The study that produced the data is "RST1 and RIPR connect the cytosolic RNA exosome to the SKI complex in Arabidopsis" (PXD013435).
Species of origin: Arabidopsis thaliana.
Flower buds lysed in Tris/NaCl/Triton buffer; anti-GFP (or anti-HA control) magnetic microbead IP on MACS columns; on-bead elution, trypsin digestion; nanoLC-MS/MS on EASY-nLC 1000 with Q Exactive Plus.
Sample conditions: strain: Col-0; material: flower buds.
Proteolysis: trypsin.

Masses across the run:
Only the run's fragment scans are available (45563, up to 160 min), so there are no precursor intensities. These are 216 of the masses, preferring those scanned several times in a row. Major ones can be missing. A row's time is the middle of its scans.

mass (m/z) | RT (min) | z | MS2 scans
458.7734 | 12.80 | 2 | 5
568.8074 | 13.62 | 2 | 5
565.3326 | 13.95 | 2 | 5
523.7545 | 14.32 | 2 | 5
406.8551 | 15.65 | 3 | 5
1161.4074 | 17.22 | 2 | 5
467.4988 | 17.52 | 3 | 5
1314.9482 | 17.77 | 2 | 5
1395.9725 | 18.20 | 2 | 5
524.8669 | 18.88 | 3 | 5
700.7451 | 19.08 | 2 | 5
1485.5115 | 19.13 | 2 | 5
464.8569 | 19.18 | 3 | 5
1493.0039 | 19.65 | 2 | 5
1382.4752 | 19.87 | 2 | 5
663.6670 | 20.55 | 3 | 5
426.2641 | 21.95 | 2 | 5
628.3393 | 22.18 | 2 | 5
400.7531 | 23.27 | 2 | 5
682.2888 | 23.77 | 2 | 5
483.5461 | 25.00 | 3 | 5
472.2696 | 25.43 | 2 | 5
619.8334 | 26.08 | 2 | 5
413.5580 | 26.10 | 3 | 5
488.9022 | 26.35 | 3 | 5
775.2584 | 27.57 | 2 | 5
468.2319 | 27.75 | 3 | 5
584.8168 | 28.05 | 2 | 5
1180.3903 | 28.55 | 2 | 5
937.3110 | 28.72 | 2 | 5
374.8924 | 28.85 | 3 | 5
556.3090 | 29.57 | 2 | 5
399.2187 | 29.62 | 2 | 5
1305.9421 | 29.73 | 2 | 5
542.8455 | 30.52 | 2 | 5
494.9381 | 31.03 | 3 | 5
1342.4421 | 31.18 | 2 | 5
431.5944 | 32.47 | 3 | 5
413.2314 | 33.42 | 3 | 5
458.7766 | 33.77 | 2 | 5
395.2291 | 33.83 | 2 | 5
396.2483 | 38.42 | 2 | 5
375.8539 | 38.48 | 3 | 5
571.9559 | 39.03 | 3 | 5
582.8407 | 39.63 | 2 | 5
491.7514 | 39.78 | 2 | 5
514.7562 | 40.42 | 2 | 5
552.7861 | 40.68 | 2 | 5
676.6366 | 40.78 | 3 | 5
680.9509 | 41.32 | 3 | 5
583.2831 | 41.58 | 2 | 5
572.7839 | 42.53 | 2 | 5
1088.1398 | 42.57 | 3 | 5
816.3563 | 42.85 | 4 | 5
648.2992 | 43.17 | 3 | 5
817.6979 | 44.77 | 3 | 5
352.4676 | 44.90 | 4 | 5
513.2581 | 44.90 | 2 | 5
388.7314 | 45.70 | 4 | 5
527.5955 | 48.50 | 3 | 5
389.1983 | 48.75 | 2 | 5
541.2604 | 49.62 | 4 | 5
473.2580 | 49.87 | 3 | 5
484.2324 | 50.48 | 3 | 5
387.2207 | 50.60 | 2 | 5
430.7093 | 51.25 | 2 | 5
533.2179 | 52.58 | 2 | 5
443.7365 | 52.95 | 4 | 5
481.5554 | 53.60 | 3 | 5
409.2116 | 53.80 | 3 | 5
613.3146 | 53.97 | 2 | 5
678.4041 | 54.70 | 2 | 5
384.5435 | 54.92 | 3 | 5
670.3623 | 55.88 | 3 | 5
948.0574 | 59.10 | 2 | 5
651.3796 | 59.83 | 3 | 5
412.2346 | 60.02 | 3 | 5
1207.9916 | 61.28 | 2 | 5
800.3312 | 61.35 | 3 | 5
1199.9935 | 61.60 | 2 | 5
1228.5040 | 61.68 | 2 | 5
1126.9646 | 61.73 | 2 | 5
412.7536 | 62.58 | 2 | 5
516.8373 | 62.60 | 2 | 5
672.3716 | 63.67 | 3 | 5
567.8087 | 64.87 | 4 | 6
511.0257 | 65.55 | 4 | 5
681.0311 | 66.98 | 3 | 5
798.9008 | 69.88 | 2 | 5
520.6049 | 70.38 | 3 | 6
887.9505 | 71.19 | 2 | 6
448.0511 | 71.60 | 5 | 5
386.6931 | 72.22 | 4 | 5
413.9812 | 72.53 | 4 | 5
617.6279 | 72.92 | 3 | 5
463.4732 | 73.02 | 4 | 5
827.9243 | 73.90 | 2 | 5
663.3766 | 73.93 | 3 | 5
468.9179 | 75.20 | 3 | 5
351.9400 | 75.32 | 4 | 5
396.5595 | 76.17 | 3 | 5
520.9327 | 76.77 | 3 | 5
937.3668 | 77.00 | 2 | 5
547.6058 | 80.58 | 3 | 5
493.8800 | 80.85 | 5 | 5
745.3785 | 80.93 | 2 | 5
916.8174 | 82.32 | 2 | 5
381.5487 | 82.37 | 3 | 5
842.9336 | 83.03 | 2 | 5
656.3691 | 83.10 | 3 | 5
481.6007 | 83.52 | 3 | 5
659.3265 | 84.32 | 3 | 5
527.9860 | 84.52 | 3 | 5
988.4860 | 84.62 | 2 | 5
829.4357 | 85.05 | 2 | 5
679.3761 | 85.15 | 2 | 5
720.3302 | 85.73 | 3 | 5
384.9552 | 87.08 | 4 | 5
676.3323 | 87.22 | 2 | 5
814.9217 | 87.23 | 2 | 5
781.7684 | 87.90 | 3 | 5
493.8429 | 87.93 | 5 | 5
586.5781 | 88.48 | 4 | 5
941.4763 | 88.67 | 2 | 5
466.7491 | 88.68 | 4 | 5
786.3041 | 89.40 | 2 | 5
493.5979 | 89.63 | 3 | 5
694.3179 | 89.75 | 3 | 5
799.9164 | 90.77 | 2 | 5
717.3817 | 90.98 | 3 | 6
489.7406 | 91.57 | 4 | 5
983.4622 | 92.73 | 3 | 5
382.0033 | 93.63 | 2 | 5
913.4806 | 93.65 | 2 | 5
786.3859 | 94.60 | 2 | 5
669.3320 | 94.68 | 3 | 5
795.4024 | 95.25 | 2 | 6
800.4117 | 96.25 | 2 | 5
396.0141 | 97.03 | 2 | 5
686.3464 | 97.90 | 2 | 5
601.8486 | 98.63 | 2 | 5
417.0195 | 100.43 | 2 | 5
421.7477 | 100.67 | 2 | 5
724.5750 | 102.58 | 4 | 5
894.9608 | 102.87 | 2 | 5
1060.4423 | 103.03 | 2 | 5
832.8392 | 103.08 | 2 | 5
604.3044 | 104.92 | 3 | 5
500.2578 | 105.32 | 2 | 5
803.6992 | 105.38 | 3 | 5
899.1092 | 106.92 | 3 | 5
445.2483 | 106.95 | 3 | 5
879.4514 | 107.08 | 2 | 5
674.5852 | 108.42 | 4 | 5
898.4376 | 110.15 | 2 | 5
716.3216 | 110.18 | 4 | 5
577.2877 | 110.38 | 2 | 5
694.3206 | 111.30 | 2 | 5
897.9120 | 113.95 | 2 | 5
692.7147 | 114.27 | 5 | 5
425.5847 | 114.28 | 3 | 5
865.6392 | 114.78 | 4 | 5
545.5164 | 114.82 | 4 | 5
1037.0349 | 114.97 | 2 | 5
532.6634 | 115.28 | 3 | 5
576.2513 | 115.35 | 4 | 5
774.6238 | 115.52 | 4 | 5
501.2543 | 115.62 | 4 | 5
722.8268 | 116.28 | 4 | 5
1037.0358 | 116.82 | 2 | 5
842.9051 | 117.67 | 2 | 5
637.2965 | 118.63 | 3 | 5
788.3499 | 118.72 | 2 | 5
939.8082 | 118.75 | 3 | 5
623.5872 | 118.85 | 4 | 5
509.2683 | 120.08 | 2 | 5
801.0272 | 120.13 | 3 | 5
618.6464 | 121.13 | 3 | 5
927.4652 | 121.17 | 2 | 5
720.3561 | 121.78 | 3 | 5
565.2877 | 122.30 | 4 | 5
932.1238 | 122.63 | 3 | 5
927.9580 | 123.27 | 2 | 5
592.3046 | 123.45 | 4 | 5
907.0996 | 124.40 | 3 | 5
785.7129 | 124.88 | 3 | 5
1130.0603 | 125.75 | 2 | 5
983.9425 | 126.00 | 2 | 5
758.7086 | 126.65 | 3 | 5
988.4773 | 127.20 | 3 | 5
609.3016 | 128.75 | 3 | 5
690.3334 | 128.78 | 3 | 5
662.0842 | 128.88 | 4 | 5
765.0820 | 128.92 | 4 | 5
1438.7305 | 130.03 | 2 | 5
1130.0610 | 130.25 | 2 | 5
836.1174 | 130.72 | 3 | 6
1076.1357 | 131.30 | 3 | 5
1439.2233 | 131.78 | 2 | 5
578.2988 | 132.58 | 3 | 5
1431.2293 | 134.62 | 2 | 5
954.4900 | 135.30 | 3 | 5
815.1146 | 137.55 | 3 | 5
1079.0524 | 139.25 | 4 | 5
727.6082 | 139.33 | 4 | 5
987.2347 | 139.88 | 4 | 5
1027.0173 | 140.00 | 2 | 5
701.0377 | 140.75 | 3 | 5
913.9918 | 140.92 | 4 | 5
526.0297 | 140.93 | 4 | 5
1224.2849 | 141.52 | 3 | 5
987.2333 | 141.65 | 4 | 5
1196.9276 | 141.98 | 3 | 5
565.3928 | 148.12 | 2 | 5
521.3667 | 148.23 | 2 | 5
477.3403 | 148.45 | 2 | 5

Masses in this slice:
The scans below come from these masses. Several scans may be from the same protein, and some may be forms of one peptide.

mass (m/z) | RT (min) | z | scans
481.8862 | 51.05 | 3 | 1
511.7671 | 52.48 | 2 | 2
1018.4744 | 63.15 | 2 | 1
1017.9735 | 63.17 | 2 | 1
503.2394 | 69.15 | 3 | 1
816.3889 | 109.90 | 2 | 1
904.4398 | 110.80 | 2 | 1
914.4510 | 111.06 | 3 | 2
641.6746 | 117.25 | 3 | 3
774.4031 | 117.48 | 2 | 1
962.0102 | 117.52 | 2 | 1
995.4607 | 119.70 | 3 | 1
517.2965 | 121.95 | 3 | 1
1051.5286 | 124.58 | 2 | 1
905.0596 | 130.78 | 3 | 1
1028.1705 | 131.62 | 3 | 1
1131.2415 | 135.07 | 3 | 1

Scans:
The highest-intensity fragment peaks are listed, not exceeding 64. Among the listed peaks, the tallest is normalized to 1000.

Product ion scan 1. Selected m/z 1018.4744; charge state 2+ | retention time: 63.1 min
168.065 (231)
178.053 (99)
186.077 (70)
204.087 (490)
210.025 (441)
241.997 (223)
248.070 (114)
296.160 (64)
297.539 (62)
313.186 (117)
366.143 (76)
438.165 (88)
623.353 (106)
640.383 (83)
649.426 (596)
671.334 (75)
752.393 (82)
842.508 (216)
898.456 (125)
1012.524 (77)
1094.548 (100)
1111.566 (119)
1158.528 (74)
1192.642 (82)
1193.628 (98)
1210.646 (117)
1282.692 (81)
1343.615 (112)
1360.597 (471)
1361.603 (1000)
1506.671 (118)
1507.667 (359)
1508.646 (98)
Best match: QALQKAEEGGVVADNSC[Carbamidomethyl]SAT isolated at M+1 [85%]
Protein: Cationic amino acid transporter 1 (CAT1, Q84MA5)
Fragment annotation:
| m/z | ion |
|---|---|
| 296.160 | b3-NH3 |
| 313.186 | b3 |
| 438.165 | y4 |
| 623.353 | b6-NH3 |
| 640.383 | b6 |
| 752.393 | b7-NH3 |
| 898.456 | b8 |
| 1012.524 | b10 |
| 1094.548 | b11-NH3 |
| 1111.566 | b11 |
| 1192.642 | b12-H2O |
| 1193.628 | b12-NH3 |
| 1210.646 | b12 |

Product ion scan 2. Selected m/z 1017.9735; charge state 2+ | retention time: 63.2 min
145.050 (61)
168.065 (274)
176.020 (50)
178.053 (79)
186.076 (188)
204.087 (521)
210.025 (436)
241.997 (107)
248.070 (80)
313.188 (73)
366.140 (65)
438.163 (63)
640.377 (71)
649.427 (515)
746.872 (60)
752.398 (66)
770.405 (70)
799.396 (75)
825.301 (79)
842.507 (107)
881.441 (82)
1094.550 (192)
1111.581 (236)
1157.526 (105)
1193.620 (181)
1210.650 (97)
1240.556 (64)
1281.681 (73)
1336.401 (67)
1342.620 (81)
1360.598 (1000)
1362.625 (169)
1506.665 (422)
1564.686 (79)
Best match: QALQKAEEGGVVADNSC[Carbamidomethyl]SAT [90%]
Protein: Cationic amino acid transporter 1 (CAT1, Q84MA5)
Fragment annotation:
| m/z | ion |
|---|---|
| 313.188 | b3 |
| 438.163 | y4 |
| 640.377 | b6 |
| 746.872 | b15-H2O^2 |
| 752.398 | b7-NH3 |
| 799.396 | b16^2 |
| 825.301 | y8 |
| 881.441 | b8-NH3 |
| 1094.550 | b11-NH3 |
| 1111.581 | b11 |
| 1193.620 | b12-NH3 |
| 1210.650 | b12 |
| 1281.681 | b13 |

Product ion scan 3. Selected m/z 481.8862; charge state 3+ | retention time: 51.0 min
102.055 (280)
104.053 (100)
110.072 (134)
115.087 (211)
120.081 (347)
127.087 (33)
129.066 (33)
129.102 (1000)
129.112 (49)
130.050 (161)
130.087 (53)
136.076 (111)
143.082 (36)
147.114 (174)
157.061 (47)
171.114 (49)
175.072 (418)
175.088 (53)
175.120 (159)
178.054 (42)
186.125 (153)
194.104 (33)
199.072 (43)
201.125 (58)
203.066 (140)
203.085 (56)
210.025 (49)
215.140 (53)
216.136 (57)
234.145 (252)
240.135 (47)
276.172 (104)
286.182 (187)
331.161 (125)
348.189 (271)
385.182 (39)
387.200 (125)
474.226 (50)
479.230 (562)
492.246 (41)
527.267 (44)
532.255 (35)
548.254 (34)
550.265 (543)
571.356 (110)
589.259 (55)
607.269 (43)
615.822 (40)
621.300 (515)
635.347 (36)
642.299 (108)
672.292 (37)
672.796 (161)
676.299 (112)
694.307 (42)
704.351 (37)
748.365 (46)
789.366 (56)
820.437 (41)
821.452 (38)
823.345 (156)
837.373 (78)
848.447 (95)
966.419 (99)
Best match: DSFKESEAAMNSK [99%]
Protein: Phytochrome B (PHYB, P14713)
Fragment annotation:
| m/z | ion |
|---|---|
| 102.055 | imm E |
| 104.053 | imm M |
| 115.087 | int. AA-CO |
| 120.081 | imm F |
| 129.102 | y1-H2O |
| 130.087 | y1-NH3 |
| 143.082 | int. AA |
| 147.114 | y1 |
| 175.072 | a2 |
| 203.066 | b2 |
| 203.085 | int. AM |
| 216.136 | y2-H2O |
| 234.145 | y2 |
| 276.172 | int. FK |
| 331.161 | y3-NH3 |
| 348.189 | y3 |
| 479.230 | y4 |
| 492.246 | int. SFKE |
| 532.255 | y5-H2O |
| 550.265 | y5 |
| 589.259 | b5-H2O |
| 607.269 | b5 |
| 621.300 | y6 |
| 676.299 | b6-H2O |
| 694.307 | b6 |
| 823.345 | b7 |
| 837.373 | y8 |
| 966.419 | y9 |

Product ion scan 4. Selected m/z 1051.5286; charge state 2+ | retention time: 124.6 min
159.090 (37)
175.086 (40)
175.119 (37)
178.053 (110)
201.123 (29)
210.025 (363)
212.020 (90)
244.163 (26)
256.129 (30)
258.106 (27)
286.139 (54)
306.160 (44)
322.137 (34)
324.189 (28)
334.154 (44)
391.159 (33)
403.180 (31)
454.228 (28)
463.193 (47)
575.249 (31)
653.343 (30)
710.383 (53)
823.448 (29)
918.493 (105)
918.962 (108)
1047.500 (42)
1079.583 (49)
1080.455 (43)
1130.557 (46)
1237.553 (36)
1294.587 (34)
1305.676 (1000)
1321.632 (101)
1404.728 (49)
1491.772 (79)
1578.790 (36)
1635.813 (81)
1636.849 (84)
Best match: TTTYGSSVPEQQITAYLSR [90%]
Protein: Phytochrome B (PHYB, P14713)
Fragment annotation:
| m/z | ion |
|---|---|
| 175.119 | y1 |
| 201.123 | int. LS |
| 258.106 | int. EQ |
| 286.139 | b3-H2O |
| 322.137 | int. TYG |
| 454.228 | int. VPEQ |
| 653.343 | y11^2 |
| 710.383 | y6 |
| 1079.583 | y9 |
| 1305.676 | y11 |
| 1404.728 | y12 |
| 1491.772 | y13 |
| 1578.790 | y14 |
| 1635.813 | y15 |

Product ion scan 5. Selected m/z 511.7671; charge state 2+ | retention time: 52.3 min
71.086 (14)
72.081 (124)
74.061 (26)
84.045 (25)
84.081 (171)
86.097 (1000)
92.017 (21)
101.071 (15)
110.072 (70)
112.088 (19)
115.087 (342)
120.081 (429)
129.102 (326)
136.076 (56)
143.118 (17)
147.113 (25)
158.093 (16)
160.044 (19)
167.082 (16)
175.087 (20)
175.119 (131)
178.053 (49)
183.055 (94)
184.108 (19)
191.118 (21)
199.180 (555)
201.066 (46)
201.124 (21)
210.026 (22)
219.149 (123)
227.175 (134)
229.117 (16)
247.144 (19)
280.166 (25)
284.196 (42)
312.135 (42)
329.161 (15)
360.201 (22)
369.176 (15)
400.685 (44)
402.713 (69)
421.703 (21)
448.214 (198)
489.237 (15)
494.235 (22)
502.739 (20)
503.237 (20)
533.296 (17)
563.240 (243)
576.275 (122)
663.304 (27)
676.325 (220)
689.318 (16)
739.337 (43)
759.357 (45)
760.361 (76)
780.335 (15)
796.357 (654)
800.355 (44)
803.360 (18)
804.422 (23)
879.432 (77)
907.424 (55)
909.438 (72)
Best match: IIGYSENAR [99%]
Protein: Phytochrome B (PHYB, P14713) (or a close relative)
Fragment annotation:
| m/z | ion |
|---|---|
| 84.045 | imm E-H2O |
| 86.097 | imm L/I |
| 112.088 | imm R-NH3 |
| 136.076 | imm Y |
| 158.093 | y1-NH3 |
| 175.119 | y1 |
| 199.180 | a2 |
| 227.175 | b2 |
| 284.196 | b3 |
| 360.201 | y3 |
| 489.237 | y4 |
| 576.275 | y5 |
| 739.337 | y6 |
| 759.357 | b7-H2O |
| 796.357 | y7 |
| 909.438 | y8 |

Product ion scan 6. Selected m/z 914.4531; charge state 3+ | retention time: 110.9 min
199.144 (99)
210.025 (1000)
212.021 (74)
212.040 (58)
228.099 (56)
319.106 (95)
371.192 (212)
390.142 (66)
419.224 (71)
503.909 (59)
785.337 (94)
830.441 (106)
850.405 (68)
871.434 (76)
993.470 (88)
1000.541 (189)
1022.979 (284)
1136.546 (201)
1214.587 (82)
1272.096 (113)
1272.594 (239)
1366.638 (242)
Best match: VVDGVVQPC[Carbamidomethyl]RDMAGEQGIDELGAVAR [90%]
Protein: Phytochrome B (PHYB, P14713)
Fragment annotation:
| m/z | ion |
|---|---|
| 199.144 | b2 |
| 371.192 | b4 |
| 830.441 | y8 |
| 1000.541 | y10 |
| 1022.979 | y19^2 |
| 1136.546 | y21^2 |
| 1214.587 | y23^2 |
| 1272.096 | y24^2 |
| 1272.594 | y24^2 13C |

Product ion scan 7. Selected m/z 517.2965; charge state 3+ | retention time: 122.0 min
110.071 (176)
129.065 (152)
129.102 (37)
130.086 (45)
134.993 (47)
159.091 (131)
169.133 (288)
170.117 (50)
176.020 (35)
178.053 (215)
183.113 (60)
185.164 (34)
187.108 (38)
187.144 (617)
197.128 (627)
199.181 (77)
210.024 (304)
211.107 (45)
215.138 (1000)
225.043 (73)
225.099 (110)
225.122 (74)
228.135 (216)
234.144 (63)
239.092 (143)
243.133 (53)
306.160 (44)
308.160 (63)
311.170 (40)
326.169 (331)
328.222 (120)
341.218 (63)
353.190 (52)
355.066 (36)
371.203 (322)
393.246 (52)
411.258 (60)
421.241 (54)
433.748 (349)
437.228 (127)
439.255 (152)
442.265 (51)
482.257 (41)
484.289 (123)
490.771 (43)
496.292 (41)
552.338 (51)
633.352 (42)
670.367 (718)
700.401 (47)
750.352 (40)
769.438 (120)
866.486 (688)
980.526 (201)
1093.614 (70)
Best match: EITLLNPVWIHSK [99%]
Protein: Phytochrome B (PHYB, P14713)
Fragment annotation:
| m/z | ion |
|---|---|
| 110.071 | imm H |
| 129.102 | y1-H2O |
| 130.086 | y1-NH3 |
| 159.091 | imm W |
| 169.133 | int. PV-CO |
| 197.128 | int. PV |
| 215.138 | a2 |
| 225.099 | int. HS |
| 225.122 | b2-H2O |
| 228.135 | int. LN |
| 234.144 | y2 |
| 243.133 | b2 |
| 311.170 | int. NPV |
| 326.169 | b3-H2O |
| 328.222 | int. ITL |
| 341.218 | int. LLN |
| 353.190 | y3-H2O |
| 371.203 | y3 |
| 433.748 | y7^2 |
| 437.228 | int. WIH |
| 439.255 | b4-H2O |
| 442.265 | int. TLLN |
| 482.257 | y8-NH3^2 |
| 484.289 | y4 |
| 490.771 | y8^2 |
| 496.292 | int. PVWI |
| 552.338 | b5-H2O |
| 633.352 | int. PVWIH |
| 670.367 | y5 |
| 769.438 | y6 |
| 866.486 | y7 |
| 980.526 | y8 |
| 1093.614 | y9 |

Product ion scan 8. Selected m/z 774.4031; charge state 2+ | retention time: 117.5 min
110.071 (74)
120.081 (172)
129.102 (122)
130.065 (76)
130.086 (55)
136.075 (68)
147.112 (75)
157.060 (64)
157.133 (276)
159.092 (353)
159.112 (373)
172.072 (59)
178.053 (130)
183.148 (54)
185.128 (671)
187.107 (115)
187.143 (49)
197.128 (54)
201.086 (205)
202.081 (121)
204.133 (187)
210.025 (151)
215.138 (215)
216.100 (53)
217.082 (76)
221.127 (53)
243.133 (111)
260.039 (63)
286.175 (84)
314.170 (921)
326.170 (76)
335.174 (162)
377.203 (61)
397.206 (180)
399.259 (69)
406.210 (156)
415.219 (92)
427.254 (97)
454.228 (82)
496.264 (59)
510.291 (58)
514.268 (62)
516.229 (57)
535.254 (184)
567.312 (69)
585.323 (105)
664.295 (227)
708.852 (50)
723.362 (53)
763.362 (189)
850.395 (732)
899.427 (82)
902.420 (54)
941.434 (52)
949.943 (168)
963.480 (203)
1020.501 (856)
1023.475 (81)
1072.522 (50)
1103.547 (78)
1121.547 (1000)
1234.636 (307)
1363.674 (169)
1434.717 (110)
Best match: IAELTGLSVEEAMGK [99%]
Protein: Phytochrome B (PHYB, P14713)
Fragment annotation:
| m/z | ion |
|---|---|
| 129.102 | y1-H2O |
| 130.086 | y1-NH3 |
| 147.112 | y1 |
| 157.133 | a2 |
| 185.128 | b2 |
| 187.107 | y2-NH3 |
| 187.143 | int. LT-CO |
| 197.128 | int. LT-H2O |
| 201.086 | int. AE |
| 204.133 | y2 |
| 215.138 | int. LT |
| 243.133 | int. EL |
| 286.175 | a3 |
| 314.170 | b3 |
| 335.174 | y3 |
| 399.259 | a4 |
| 406.210 | y4 |
| 415.219 | int. AELT |
| 427.254 | b4 |
| 510.291 | b5-H2O |
| 535.254 | y5 |
| 567.312 | b6-H2O |
| 585.323 | b6 |
| 664.295 | y6 |
| 708.852 | y14-H2O^2 |
| 763.362 | y7 |
| 850.395 | y8 |
| 963.480 | y9 |
| 1020.501 | y10 |
| 1103.547 | y11-H2O |
| 1121.547 | y11 |
| 1234.636 | y12 |
| 1363.674 | y13 |
| 1434.717 | y14 |

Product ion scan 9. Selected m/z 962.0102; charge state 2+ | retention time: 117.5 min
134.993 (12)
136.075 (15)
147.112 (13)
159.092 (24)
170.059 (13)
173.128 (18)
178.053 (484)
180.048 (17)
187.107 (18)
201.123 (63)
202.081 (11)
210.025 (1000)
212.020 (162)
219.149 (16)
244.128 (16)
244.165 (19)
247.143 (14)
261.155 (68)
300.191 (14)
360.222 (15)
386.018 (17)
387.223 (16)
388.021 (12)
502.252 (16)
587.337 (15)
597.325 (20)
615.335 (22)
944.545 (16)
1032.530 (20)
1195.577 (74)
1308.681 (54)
Best match: SLVSDLIYKENEATVNK [99%]
Protein: Phytochrome B (PHYB, P14713)
Fragment annotation:
| m/z | ion |
|---|---|
| 136.075 | imm Y |
| 147.112 | y1 |
| 173.128 | a2 |
| 201.123 | b2 |
| 244.128 | y2-NH3 |
| 261.155 | y2 |
| 300.191 | b3 |
| 360.222 | y3 |
| 387.223 | b4 |
| 502.252 | b5 |
| 587.337 | a6 |
| 597.325 | b6-H2O |
| 615.335 | b6 |
| 1032.530 | y9 |
| 1308.681 | y11 |

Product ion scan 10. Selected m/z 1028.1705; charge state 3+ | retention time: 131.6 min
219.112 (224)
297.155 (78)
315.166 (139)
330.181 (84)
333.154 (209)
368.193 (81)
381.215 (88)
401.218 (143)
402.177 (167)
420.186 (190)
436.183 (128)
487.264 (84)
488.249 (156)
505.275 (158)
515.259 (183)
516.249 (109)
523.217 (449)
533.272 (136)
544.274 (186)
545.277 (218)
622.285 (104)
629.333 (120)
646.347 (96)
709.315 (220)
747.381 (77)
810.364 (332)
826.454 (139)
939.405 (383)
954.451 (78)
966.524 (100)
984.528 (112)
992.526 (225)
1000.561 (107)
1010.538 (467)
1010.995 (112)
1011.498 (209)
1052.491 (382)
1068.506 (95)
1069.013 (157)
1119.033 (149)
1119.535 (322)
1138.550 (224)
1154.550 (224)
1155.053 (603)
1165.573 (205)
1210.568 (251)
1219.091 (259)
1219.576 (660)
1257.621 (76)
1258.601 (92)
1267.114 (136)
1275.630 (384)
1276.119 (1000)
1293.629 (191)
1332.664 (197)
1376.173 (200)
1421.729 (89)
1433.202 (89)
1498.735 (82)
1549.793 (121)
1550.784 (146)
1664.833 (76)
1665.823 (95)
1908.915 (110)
Best match: FANSLLEATDLNEDQKQLLETSVSC[Carbamidomethyl]EK [99%]
Protein: Phytochrome B (PHYB, P14713)
Fragment annotation:
| m/z | ion |
|---|---|
| 219.112 | b2 |
| 297.155 | int. NSL-H2O |
| 315.166 | int. NSL |
| 333.154 | b3 |
| 402.177 | b4-H2O |
| 420.186 | b4 |
| 436.183 | y3 |
| 505.275 | a5 |
| 515.259 | b5-H2O |
| 516.249 | b5-NH3 |
| 523.217 | y4 |
| 533.272 | b5 |
| 622.285 | y5 |
| 629.333 | b6-NH3 |
| 709.315 | y6 |
| 810.364 | y7 |
| 939.405 | y8 |
| 954.451 | y16^2 |
| 1010.995 | y17^2 |
| 1011.498 | y17^2 13C |
| 1052.491 | y9 |
| 1068.506 | y18^2 |
| 1069.013 | y18^2 13C |
| 1119.033 | y19^2 |
| 1119.535 | y19^2 13C |
| 1154.550 | y20^2 |
| 1155.053 | y20^2 13C |
| 1165.573 | y10 |
| 1210.568 | y21-NH3^2 |
| 1293.629 | y11 |
| 1421.729 | y12 |
| 1549.793 | y13 |
| 1550.784 | y13 13C |

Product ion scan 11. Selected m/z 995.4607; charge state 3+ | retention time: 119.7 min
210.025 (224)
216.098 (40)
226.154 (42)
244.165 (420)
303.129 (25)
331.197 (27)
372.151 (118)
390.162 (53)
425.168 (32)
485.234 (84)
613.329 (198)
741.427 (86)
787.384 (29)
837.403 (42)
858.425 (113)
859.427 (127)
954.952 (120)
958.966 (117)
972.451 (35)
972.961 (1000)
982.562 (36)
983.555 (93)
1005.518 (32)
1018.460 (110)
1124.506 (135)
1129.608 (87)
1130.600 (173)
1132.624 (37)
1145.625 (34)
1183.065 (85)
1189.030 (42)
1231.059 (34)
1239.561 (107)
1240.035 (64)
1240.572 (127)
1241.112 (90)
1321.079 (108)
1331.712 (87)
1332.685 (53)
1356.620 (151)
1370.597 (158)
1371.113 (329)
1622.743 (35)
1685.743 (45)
Best match: no peptide assigned

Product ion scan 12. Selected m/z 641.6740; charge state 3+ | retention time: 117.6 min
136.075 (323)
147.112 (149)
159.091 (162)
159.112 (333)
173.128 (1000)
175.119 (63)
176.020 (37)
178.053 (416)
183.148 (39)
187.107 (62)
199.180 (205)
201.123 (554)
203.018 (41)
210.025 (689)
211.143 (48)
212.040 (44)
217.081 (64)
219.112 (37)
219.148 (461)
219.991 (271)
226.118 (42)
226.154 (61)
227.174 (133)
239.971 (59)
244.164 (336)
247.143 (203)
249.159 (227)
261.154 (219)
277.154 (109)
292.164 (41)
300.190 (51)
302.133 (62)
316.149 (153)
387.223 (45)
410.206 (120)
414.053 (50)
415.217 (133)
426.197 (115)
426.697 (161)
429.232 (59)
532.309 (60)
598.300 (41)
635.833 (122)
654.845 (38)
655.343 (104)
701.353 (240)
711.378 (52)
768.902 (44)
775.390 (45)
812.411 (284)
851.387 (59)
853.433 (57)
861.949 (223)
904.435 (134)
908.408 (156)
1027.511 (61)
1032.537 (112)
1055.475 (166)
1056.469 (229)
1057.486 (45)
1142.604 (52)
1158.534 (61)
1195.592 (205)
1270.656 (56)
Same neutral mass as scan 9, in a different charge state and at about the same time. Shared peaks include scan 9's b2, b3, b4, y1, y2 and y9.
Best match: SLVSDLIYKENEATVNK [99%]
Protein: Phytochrome B (PHYB, P14713)
Fragment annotation:
| m/z | ion |
|---|---|
| 136.075 | imm Y |
| 147.112 | y1 |
| 173.128 | a2 |
| 201.123 | b2 |
| 261.154 | y2 |
| 300.190 | b3 |
| 302.133 | int. VSD |
| 316.149 | int. SDL |
| 387.223 | b4 |
| 415.217 | int. LVSD |
| 429.232 | int. SDLI |
| 532.309 | y5 |
| 598.300 | y10^2 |
| 654.845 | y11^2 |
| 711.378 | y12^2 |
| 768.902 | y13^2 |
| 775.390 | y7 |
| 812.411 | y14^2 |
| 853.433 | y15-NH3^2 |
| 861.949 | y15^2 |
| 904.435 | y8 |
| 1032.537 | y9 |
| 1195.592 | y10 |

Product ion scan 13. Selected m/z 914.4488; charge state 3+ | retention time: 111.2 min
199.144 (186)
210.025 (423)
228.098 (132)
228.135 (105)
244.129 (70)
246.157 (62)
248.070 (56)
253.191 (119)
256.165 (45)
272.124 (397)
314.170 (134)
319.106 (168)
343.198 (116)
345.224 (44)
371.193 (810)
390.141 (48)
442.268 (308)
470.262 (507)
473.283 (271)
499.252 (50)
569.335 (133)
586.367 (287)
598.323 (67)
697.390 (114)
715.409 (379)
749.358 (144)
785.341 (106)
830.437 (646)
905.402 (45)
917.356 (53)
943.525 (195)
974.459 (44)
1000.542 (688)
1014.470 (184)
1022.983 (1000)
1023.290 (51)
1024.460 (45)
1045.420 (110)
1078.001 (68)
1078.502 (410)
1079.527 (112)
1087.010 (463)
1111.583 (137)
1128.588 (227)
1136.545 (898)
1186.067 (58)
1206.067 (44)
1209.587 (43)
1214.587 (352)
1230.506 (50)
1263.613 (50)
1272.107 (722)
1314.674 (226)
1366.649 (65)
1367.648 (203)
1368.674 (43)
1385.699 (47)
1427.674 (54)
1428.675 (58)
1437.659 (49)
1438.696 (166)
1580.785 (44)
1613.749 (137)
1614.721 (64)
The same precursor as scan 6 and at about the same time. Recurring here: scan 6's b2, b4, y8, y10, y19^2, y21^2, y23^2 and y24^2.
Best match: VVDGVVQPC[Carbamidomethyl]RDMAGEQGIDELGAVAR [99%]
Protein: Phytochrome B (PHYB, P14713)
Fragment annotation:
| m/z | ion |
|---|---|
| 199.144 | b2 |
| 228.135 | int. VQ |
| 246.157 | y2 |
| 256.165 | int. GVV |
| 272.124 | int. VDG |
| 314.170 | b3 |
| 343.198 | a4 |
| 345.224 | y3 |
| 371.193 | b4 |
| 442.268 | a5 |
| 470.262 | b5 |
| 473.283 | y5 |
| 569.335 | b6 |
| 586.367 | y6 |
| 697.390 | b7 |
| 715.409 | y7 |
| 830.437 | y8 |
| 943.525 | y9 |
| 974.459 | y18^2 |
| 1000.542 | y10 |
| 1014.470 | y19-NH3^2 |
| 1022.983 | y19^2 |
| 1078.001 | y20-H2O^2 |
| 1078.502 | b20^2 |
| 1087.010 | y20^2 |
| 1111.583 | y11-NH3 |
| 1128.588 | y11 |
| 1136.545 | y21^2 |
| 1186.067 | y22^2 |
| 1206.067 | y23-NH3^2 |
| 1214.587 | y23^2 |
| 1272.107 | y24^2 |
| 1314.674 | y13 |
| 1368.674 | y14-NH3 |
| 1385.699 | y14 |
| 1427.674 | b13 |
| 1428.675 | b13 13C |
| 1613.749 | b15 |

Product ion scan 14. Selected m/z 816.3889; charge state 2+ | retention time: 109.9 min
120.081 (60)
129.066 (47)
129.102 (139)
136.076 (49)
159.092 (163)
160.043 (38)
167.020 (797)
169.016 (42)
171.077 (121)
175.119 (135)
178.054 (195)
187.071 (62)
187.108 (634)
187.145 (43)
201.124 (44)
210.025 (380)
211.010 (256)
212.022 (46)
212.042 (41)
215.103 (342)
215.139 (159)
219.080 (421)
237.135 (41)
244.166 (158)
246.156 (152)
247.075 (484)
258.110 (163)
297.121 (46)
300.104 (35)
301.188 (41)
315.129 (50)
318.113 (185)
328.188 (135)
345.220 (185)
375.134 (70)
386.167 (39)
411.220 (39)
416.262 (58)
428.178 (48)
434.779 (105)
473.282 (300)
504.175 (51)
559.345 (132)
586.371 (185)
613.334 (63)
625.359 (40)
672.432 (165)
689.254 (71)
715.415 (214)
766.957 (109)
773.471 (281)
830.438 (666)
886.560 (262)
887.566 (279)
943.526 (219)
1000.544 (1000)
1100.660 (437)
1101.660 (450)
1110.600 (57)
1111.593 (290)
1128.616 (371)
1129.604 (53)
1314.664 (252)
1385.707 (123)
Against scan 13, this peptide measures about 1109.56 Da lighter. The peaks in common include scan 13's y5, y6, y7, y8, y9, y10, y13 and y14. Shifted by that mass: that scan's b13 to 318.113 (b3 here).
Best match: DMAGEQGIDELGAVAR [99%]
Protein: Phytochrome B (PHYB, P14713)
Fragment annotation:
| m/z | ion |
|---|---|
| 129.066 | int. AG |
| 175.119 | y1 |
| 187.071 | int. GE |
| 219.080 | a2 |
| 246.156 | y2 |
| 247.075 | b2 |
| 258.110 | int. EQ |
| 297.121 | int. GEQ-H2O |
| 300.104 | b3-H2O |
| 315.129 | int. GEQ |
| 318.113 | b3 |
| 345.220 | y3 |
| 375.134 | b4 |
| 386.167 | int. AGEQ |
| 416.262 | y4 |
| 473.282 | y5 |
| 504.175 | b5 |
| 586.371 | y6 |
| 689.254 | b7 |
| 715.415 | y7 |
| 830.438 | y8 |
| 943.526 | y9 |
| 1000.544 | y10 |
| 1110.600 | y11-H2O |
| 1128.616 | y11 |
| 1314.664 | y13 |
| 1385.707 | y14 |

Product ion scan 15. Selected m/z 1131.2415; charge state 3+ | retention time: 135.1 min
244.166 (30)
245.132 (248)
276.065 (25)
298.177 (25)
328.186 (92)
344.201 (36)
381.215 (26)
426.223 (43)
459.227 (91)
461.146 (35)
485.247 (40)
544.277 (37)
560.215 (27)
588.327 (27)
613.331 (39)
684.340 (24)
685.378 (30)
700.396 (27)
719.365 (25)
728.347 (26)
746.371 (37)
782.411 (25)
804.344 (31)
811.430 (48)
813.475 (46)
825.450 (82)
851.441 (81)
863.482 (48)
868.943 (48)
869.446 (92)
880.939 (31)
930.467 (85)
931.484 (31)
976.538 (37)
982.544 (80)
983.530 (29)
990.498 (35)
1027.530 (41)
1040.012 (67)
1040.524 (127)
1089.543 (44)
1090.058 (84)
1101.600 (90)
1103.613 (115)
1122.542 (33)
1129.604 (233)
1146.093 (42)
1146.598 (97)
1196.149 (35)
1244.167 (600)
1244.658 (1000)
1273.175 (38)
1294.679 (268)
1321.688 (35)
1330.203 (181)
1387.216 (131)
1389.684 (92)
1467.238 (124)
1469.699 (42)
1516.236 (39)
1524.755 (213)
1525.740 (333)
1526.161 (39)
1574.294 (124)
Best match: MIVDC[Carbamidomethyl]NATPVLVVQDDRLTQSMC[Carbamidomethyl]LVGSTLR [90%]
Protein: Phytochrome B (PHYB, P14713)
Fragment annotation:
| m/z | ion |
|---|---|
| 245.132 | b2 |
| 298.177 | int. TPV |
| 328.186 | int. IVD |
| 344.201 | b3 |
| 459.227 | b4 |
| 461.146 | int. DC[Carbamidomethyl]NA |
| 804.344 | b7 |
| 811.430 | y14^2 |
| 868.943 | y15^2 |
| 869.446 | y15^2 13C |
| 990.498 | y17^2 |
| 1040.012 | y18^2 |
| 1089.543 | y19^2 |
| 1146.093 | y20^2 |
| 1146.598 | y20^2 13C |
| 1244.167 | y22^2 |
| 1244.658 | y22^2 13C |
| 1294.679 | y23^2 |
| 1321.688 | y24-NH3^2 |
| 1330.203 | y24^2 |
| 1387.216 | y25^2 |
| 1467.238 | y26^2 |
| 1516.236 | y27-NH3^2 |
| 1524.755 | y27^2 |
| 1574.294 | y28^2 |

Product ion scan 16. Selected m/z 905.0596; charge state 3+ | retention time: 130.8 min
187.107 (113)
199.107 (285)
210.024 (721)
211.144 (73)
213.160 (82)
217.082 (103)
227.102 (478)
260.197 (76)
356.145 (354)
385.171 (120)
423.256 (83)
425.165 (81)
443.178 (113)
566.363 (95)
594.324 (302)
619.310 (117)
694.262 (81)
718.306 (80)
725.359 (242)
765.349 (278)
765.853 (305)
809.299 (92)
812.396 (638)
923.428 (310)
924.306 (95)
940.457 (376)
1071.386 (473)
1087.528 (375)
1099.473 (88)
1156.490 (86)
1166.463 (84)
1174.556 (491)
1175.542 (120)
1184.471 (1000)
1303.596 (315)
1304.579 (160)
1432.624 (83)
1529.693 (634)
Best match: GC[Carbamidomethyl]SC[Carbamidomethyl]TKDDFLPEESFQSMGNYLK [99%]
Protein: Cationic amino acid transporter 1 (CAT1, Q84MA5)
Fragment annotation:
| m/z | ion |
|---|---|
| 199.107 | int. PE-CO |
| 211.144 | int. LP |
| 217.082 | int. ES |
| 227.102 | int. PE |
| 260.197 | y2 |
| 356.145 | int. PEE |
| 423.256 | y3 |
| 443.178 | int. PEES |
| 594.324 | y5 |
| 694.262 | b6 |
| 718.306 | int. PEESFQ |
| 725.359 | y6 |
| 765.349 | y13^2 |
| 765.853 | y13^2 13C |
| 809.299 | b7 |
| 812.396 | y7 |
| 923.428 | y8-NH3 |
| 940.457 | y8 |
| 1071.386 | b9 |
| 1087.528 | y9 |
| 1166.463 | b10-H2O |
| 1174.556 | y10 |
| 1184.471 | b10 |
| 1303.596 | y11 |
| 1529.693 | y13 |

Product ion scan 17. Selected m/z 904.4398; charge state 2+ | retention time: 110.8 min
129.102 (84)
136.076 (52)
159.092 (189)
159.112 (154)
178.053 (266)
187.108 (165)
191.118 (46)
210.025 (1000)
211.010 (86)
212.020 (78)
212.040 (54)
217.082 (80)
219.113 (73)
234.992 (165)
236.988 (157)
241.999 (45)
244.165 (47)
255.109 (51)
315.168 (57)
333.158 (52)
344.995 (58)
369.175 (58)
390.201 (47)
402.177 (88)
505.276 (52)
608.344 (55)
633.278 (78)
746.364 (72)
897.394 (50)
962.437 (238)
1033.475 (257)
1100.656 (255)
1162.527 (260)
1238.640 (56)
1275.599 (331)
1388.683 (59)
Best match: FANSLLEATDLNEDQK [99%]
Protein: Phytochrome B (PHYB, P14713)
Fragment annotation:
| m/z | ion |
|---|---|
| 129.102 | y1-H2O |
| 191.118 | a2 |
| 219.113 | b2 |
| 315.168 | int. NSL |
| 333.158 | b3 |
| 390.201 | y3 |
| 402.177 | b4-H2O |
| 633.278 | y5 |
| 746.364 | y6 |
| 962.437 | y8 |
| 1033.475 | y9 |
| 1162.527 | y10 |
| 1275.599 | y11 |
| 1388.683 | y12 |

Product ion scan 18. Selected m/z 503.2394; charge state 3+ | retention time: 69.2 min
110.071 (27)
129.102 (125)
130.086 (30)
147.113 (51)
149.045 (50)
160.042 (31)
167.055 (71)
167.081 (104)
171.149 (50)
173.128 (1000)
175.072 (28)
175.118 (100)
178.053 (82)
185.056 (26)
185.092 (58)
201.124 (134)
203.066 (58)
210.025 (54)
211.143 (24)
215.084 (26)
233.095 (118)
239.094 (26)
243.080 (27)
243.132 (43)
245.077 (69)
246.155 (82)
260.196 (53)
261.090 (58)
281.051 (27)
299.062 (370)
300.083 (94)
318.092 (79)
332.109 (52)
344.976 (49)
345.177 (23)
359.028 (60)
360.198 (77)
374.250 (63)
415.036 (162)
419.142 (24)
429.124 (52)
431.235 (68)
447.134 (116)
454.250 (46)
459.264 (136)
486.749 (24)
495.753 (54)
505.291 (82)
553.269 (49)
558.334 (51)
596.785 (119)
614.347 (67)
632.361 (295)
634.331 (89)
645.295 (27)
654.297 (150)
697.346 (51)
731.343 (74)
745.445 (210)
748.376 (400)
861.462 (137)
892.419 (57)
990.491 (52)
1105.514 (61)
Best match: SLDSDEINEMKAR [99%]
Protein: Cationic amino acid transporter 1 (CAT1, Q84MA5)
Fragment annotation:
| m/z | ion |
|---|---|
| 173.128 | a2 |
| 175.072 | int. DS-CO |
| 175.118 | y1 |
| 185.056 | int. DS-H2O |
| 201.124 | b2 |
| 203.066 | int. DS |
| 233.095 | int. EM-CO |
| 243.080 | int. EM-H2O |
| 243.132 | int. EI |
| 245.077 | int. DE |
| 246.155 | y2 |
| 261.090 | int. EM |
| 300.083 | int. DSD-H2O |
| 318.092 | int. DSD |
| 332.109 | int. SDE |
| 374.250 | y3 |
| 431.235 | y7^2 |
| 447.134 | int. DSDE |
| 486.749 | y8-H2O^2 |
| 495.753 | y8^2 |
| 505.291 | y4 |
| 553.269 | y9^2 |
| 596.785 | y10^2 |
| 634.331 | y5 |
| 645.295 | y11-H2O^2 |
| 654.297 | y11^2 |
| 731.343 | y6-NH3 |
| 748.376 | y6 |
| 861.462 | y7 |
| 990.491 | y8 |
| 1105.514 | y9 |

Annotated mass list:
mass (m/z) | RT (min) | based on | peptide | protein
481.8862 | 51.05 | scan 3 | DSFKESEAAMNSK | PHYB
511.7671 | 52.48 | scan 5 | IIGYSENAR | PHYB (or a close relative)
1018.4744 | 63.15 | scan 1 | QALQKAEEGGVVADNSC[Carbamidomethyl]SAT isolated at M+1 | CAT1
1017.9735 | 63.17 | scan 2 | QALQKAEEGGVVADNSC[Carbamidomethyl]SAT | CAT1
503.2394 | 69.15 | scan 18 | SLDSDEINEMKAR | CAT1
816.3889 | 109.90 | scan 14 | DMAGEQGIDELGAVAR | PHYB
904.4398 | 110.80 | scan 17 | FANSLLEATDLNEDQK | PHYB
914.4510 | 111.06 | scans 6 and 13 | VVDGVVQPC[Carbamidomethyl]RDMAGEQGIDELGAVAR | PHYB
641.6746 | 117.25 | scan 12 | SLVSDLIYKENEATVNK | PHYB
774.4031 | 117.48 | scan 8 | IAELTGLSVEEAMGK | PHYB
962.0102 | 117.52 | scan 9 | SLVSDLIYKENEATVNK | PHYB
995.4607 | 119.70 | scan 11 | unlabelled | -
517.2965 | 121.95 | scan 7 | EITLLNPVWIHSK | PHYB
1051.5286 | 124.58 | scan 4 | TTTYGSSVPEQQITAYLSR | PHYB
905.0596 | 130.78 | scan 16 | GC[Carbamidomethyl]SC[Carbamidomethyl]TKDDFLPEESFQSMGNYLK | CAT1
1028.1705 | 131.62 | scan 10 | FANSLLEATDLNEDQKQLLETSVSC[Carbamidomethyl]EK | PHYB
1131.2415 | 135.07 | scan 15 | MIVDC[Carbamidomethyl]NATPVLVVQDDRLTQSMC[Carbamidomethyl]LVGSTLR | PHYB

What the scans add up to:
- Scans 1, 2, 16 and 18: 3 peptides of Cationic amino acid transporter 1 (CAT1, Q84MA5). These scans cover residues 14-36, 53-65 and 575-594 of its 594 residues.
- Scans 3, 4, 5, 6, 7, 8, 9, 10, 12, 13, 14, 15 and 17: 11 peptides of Phytochrome B (PHYB, P14713). These scans cover residues 89-107, 130-138, 183-195, 323-352, 616-654, 683-714 and 948-974 of its 1172 residues. 1 of the peptides could also come from a close relative.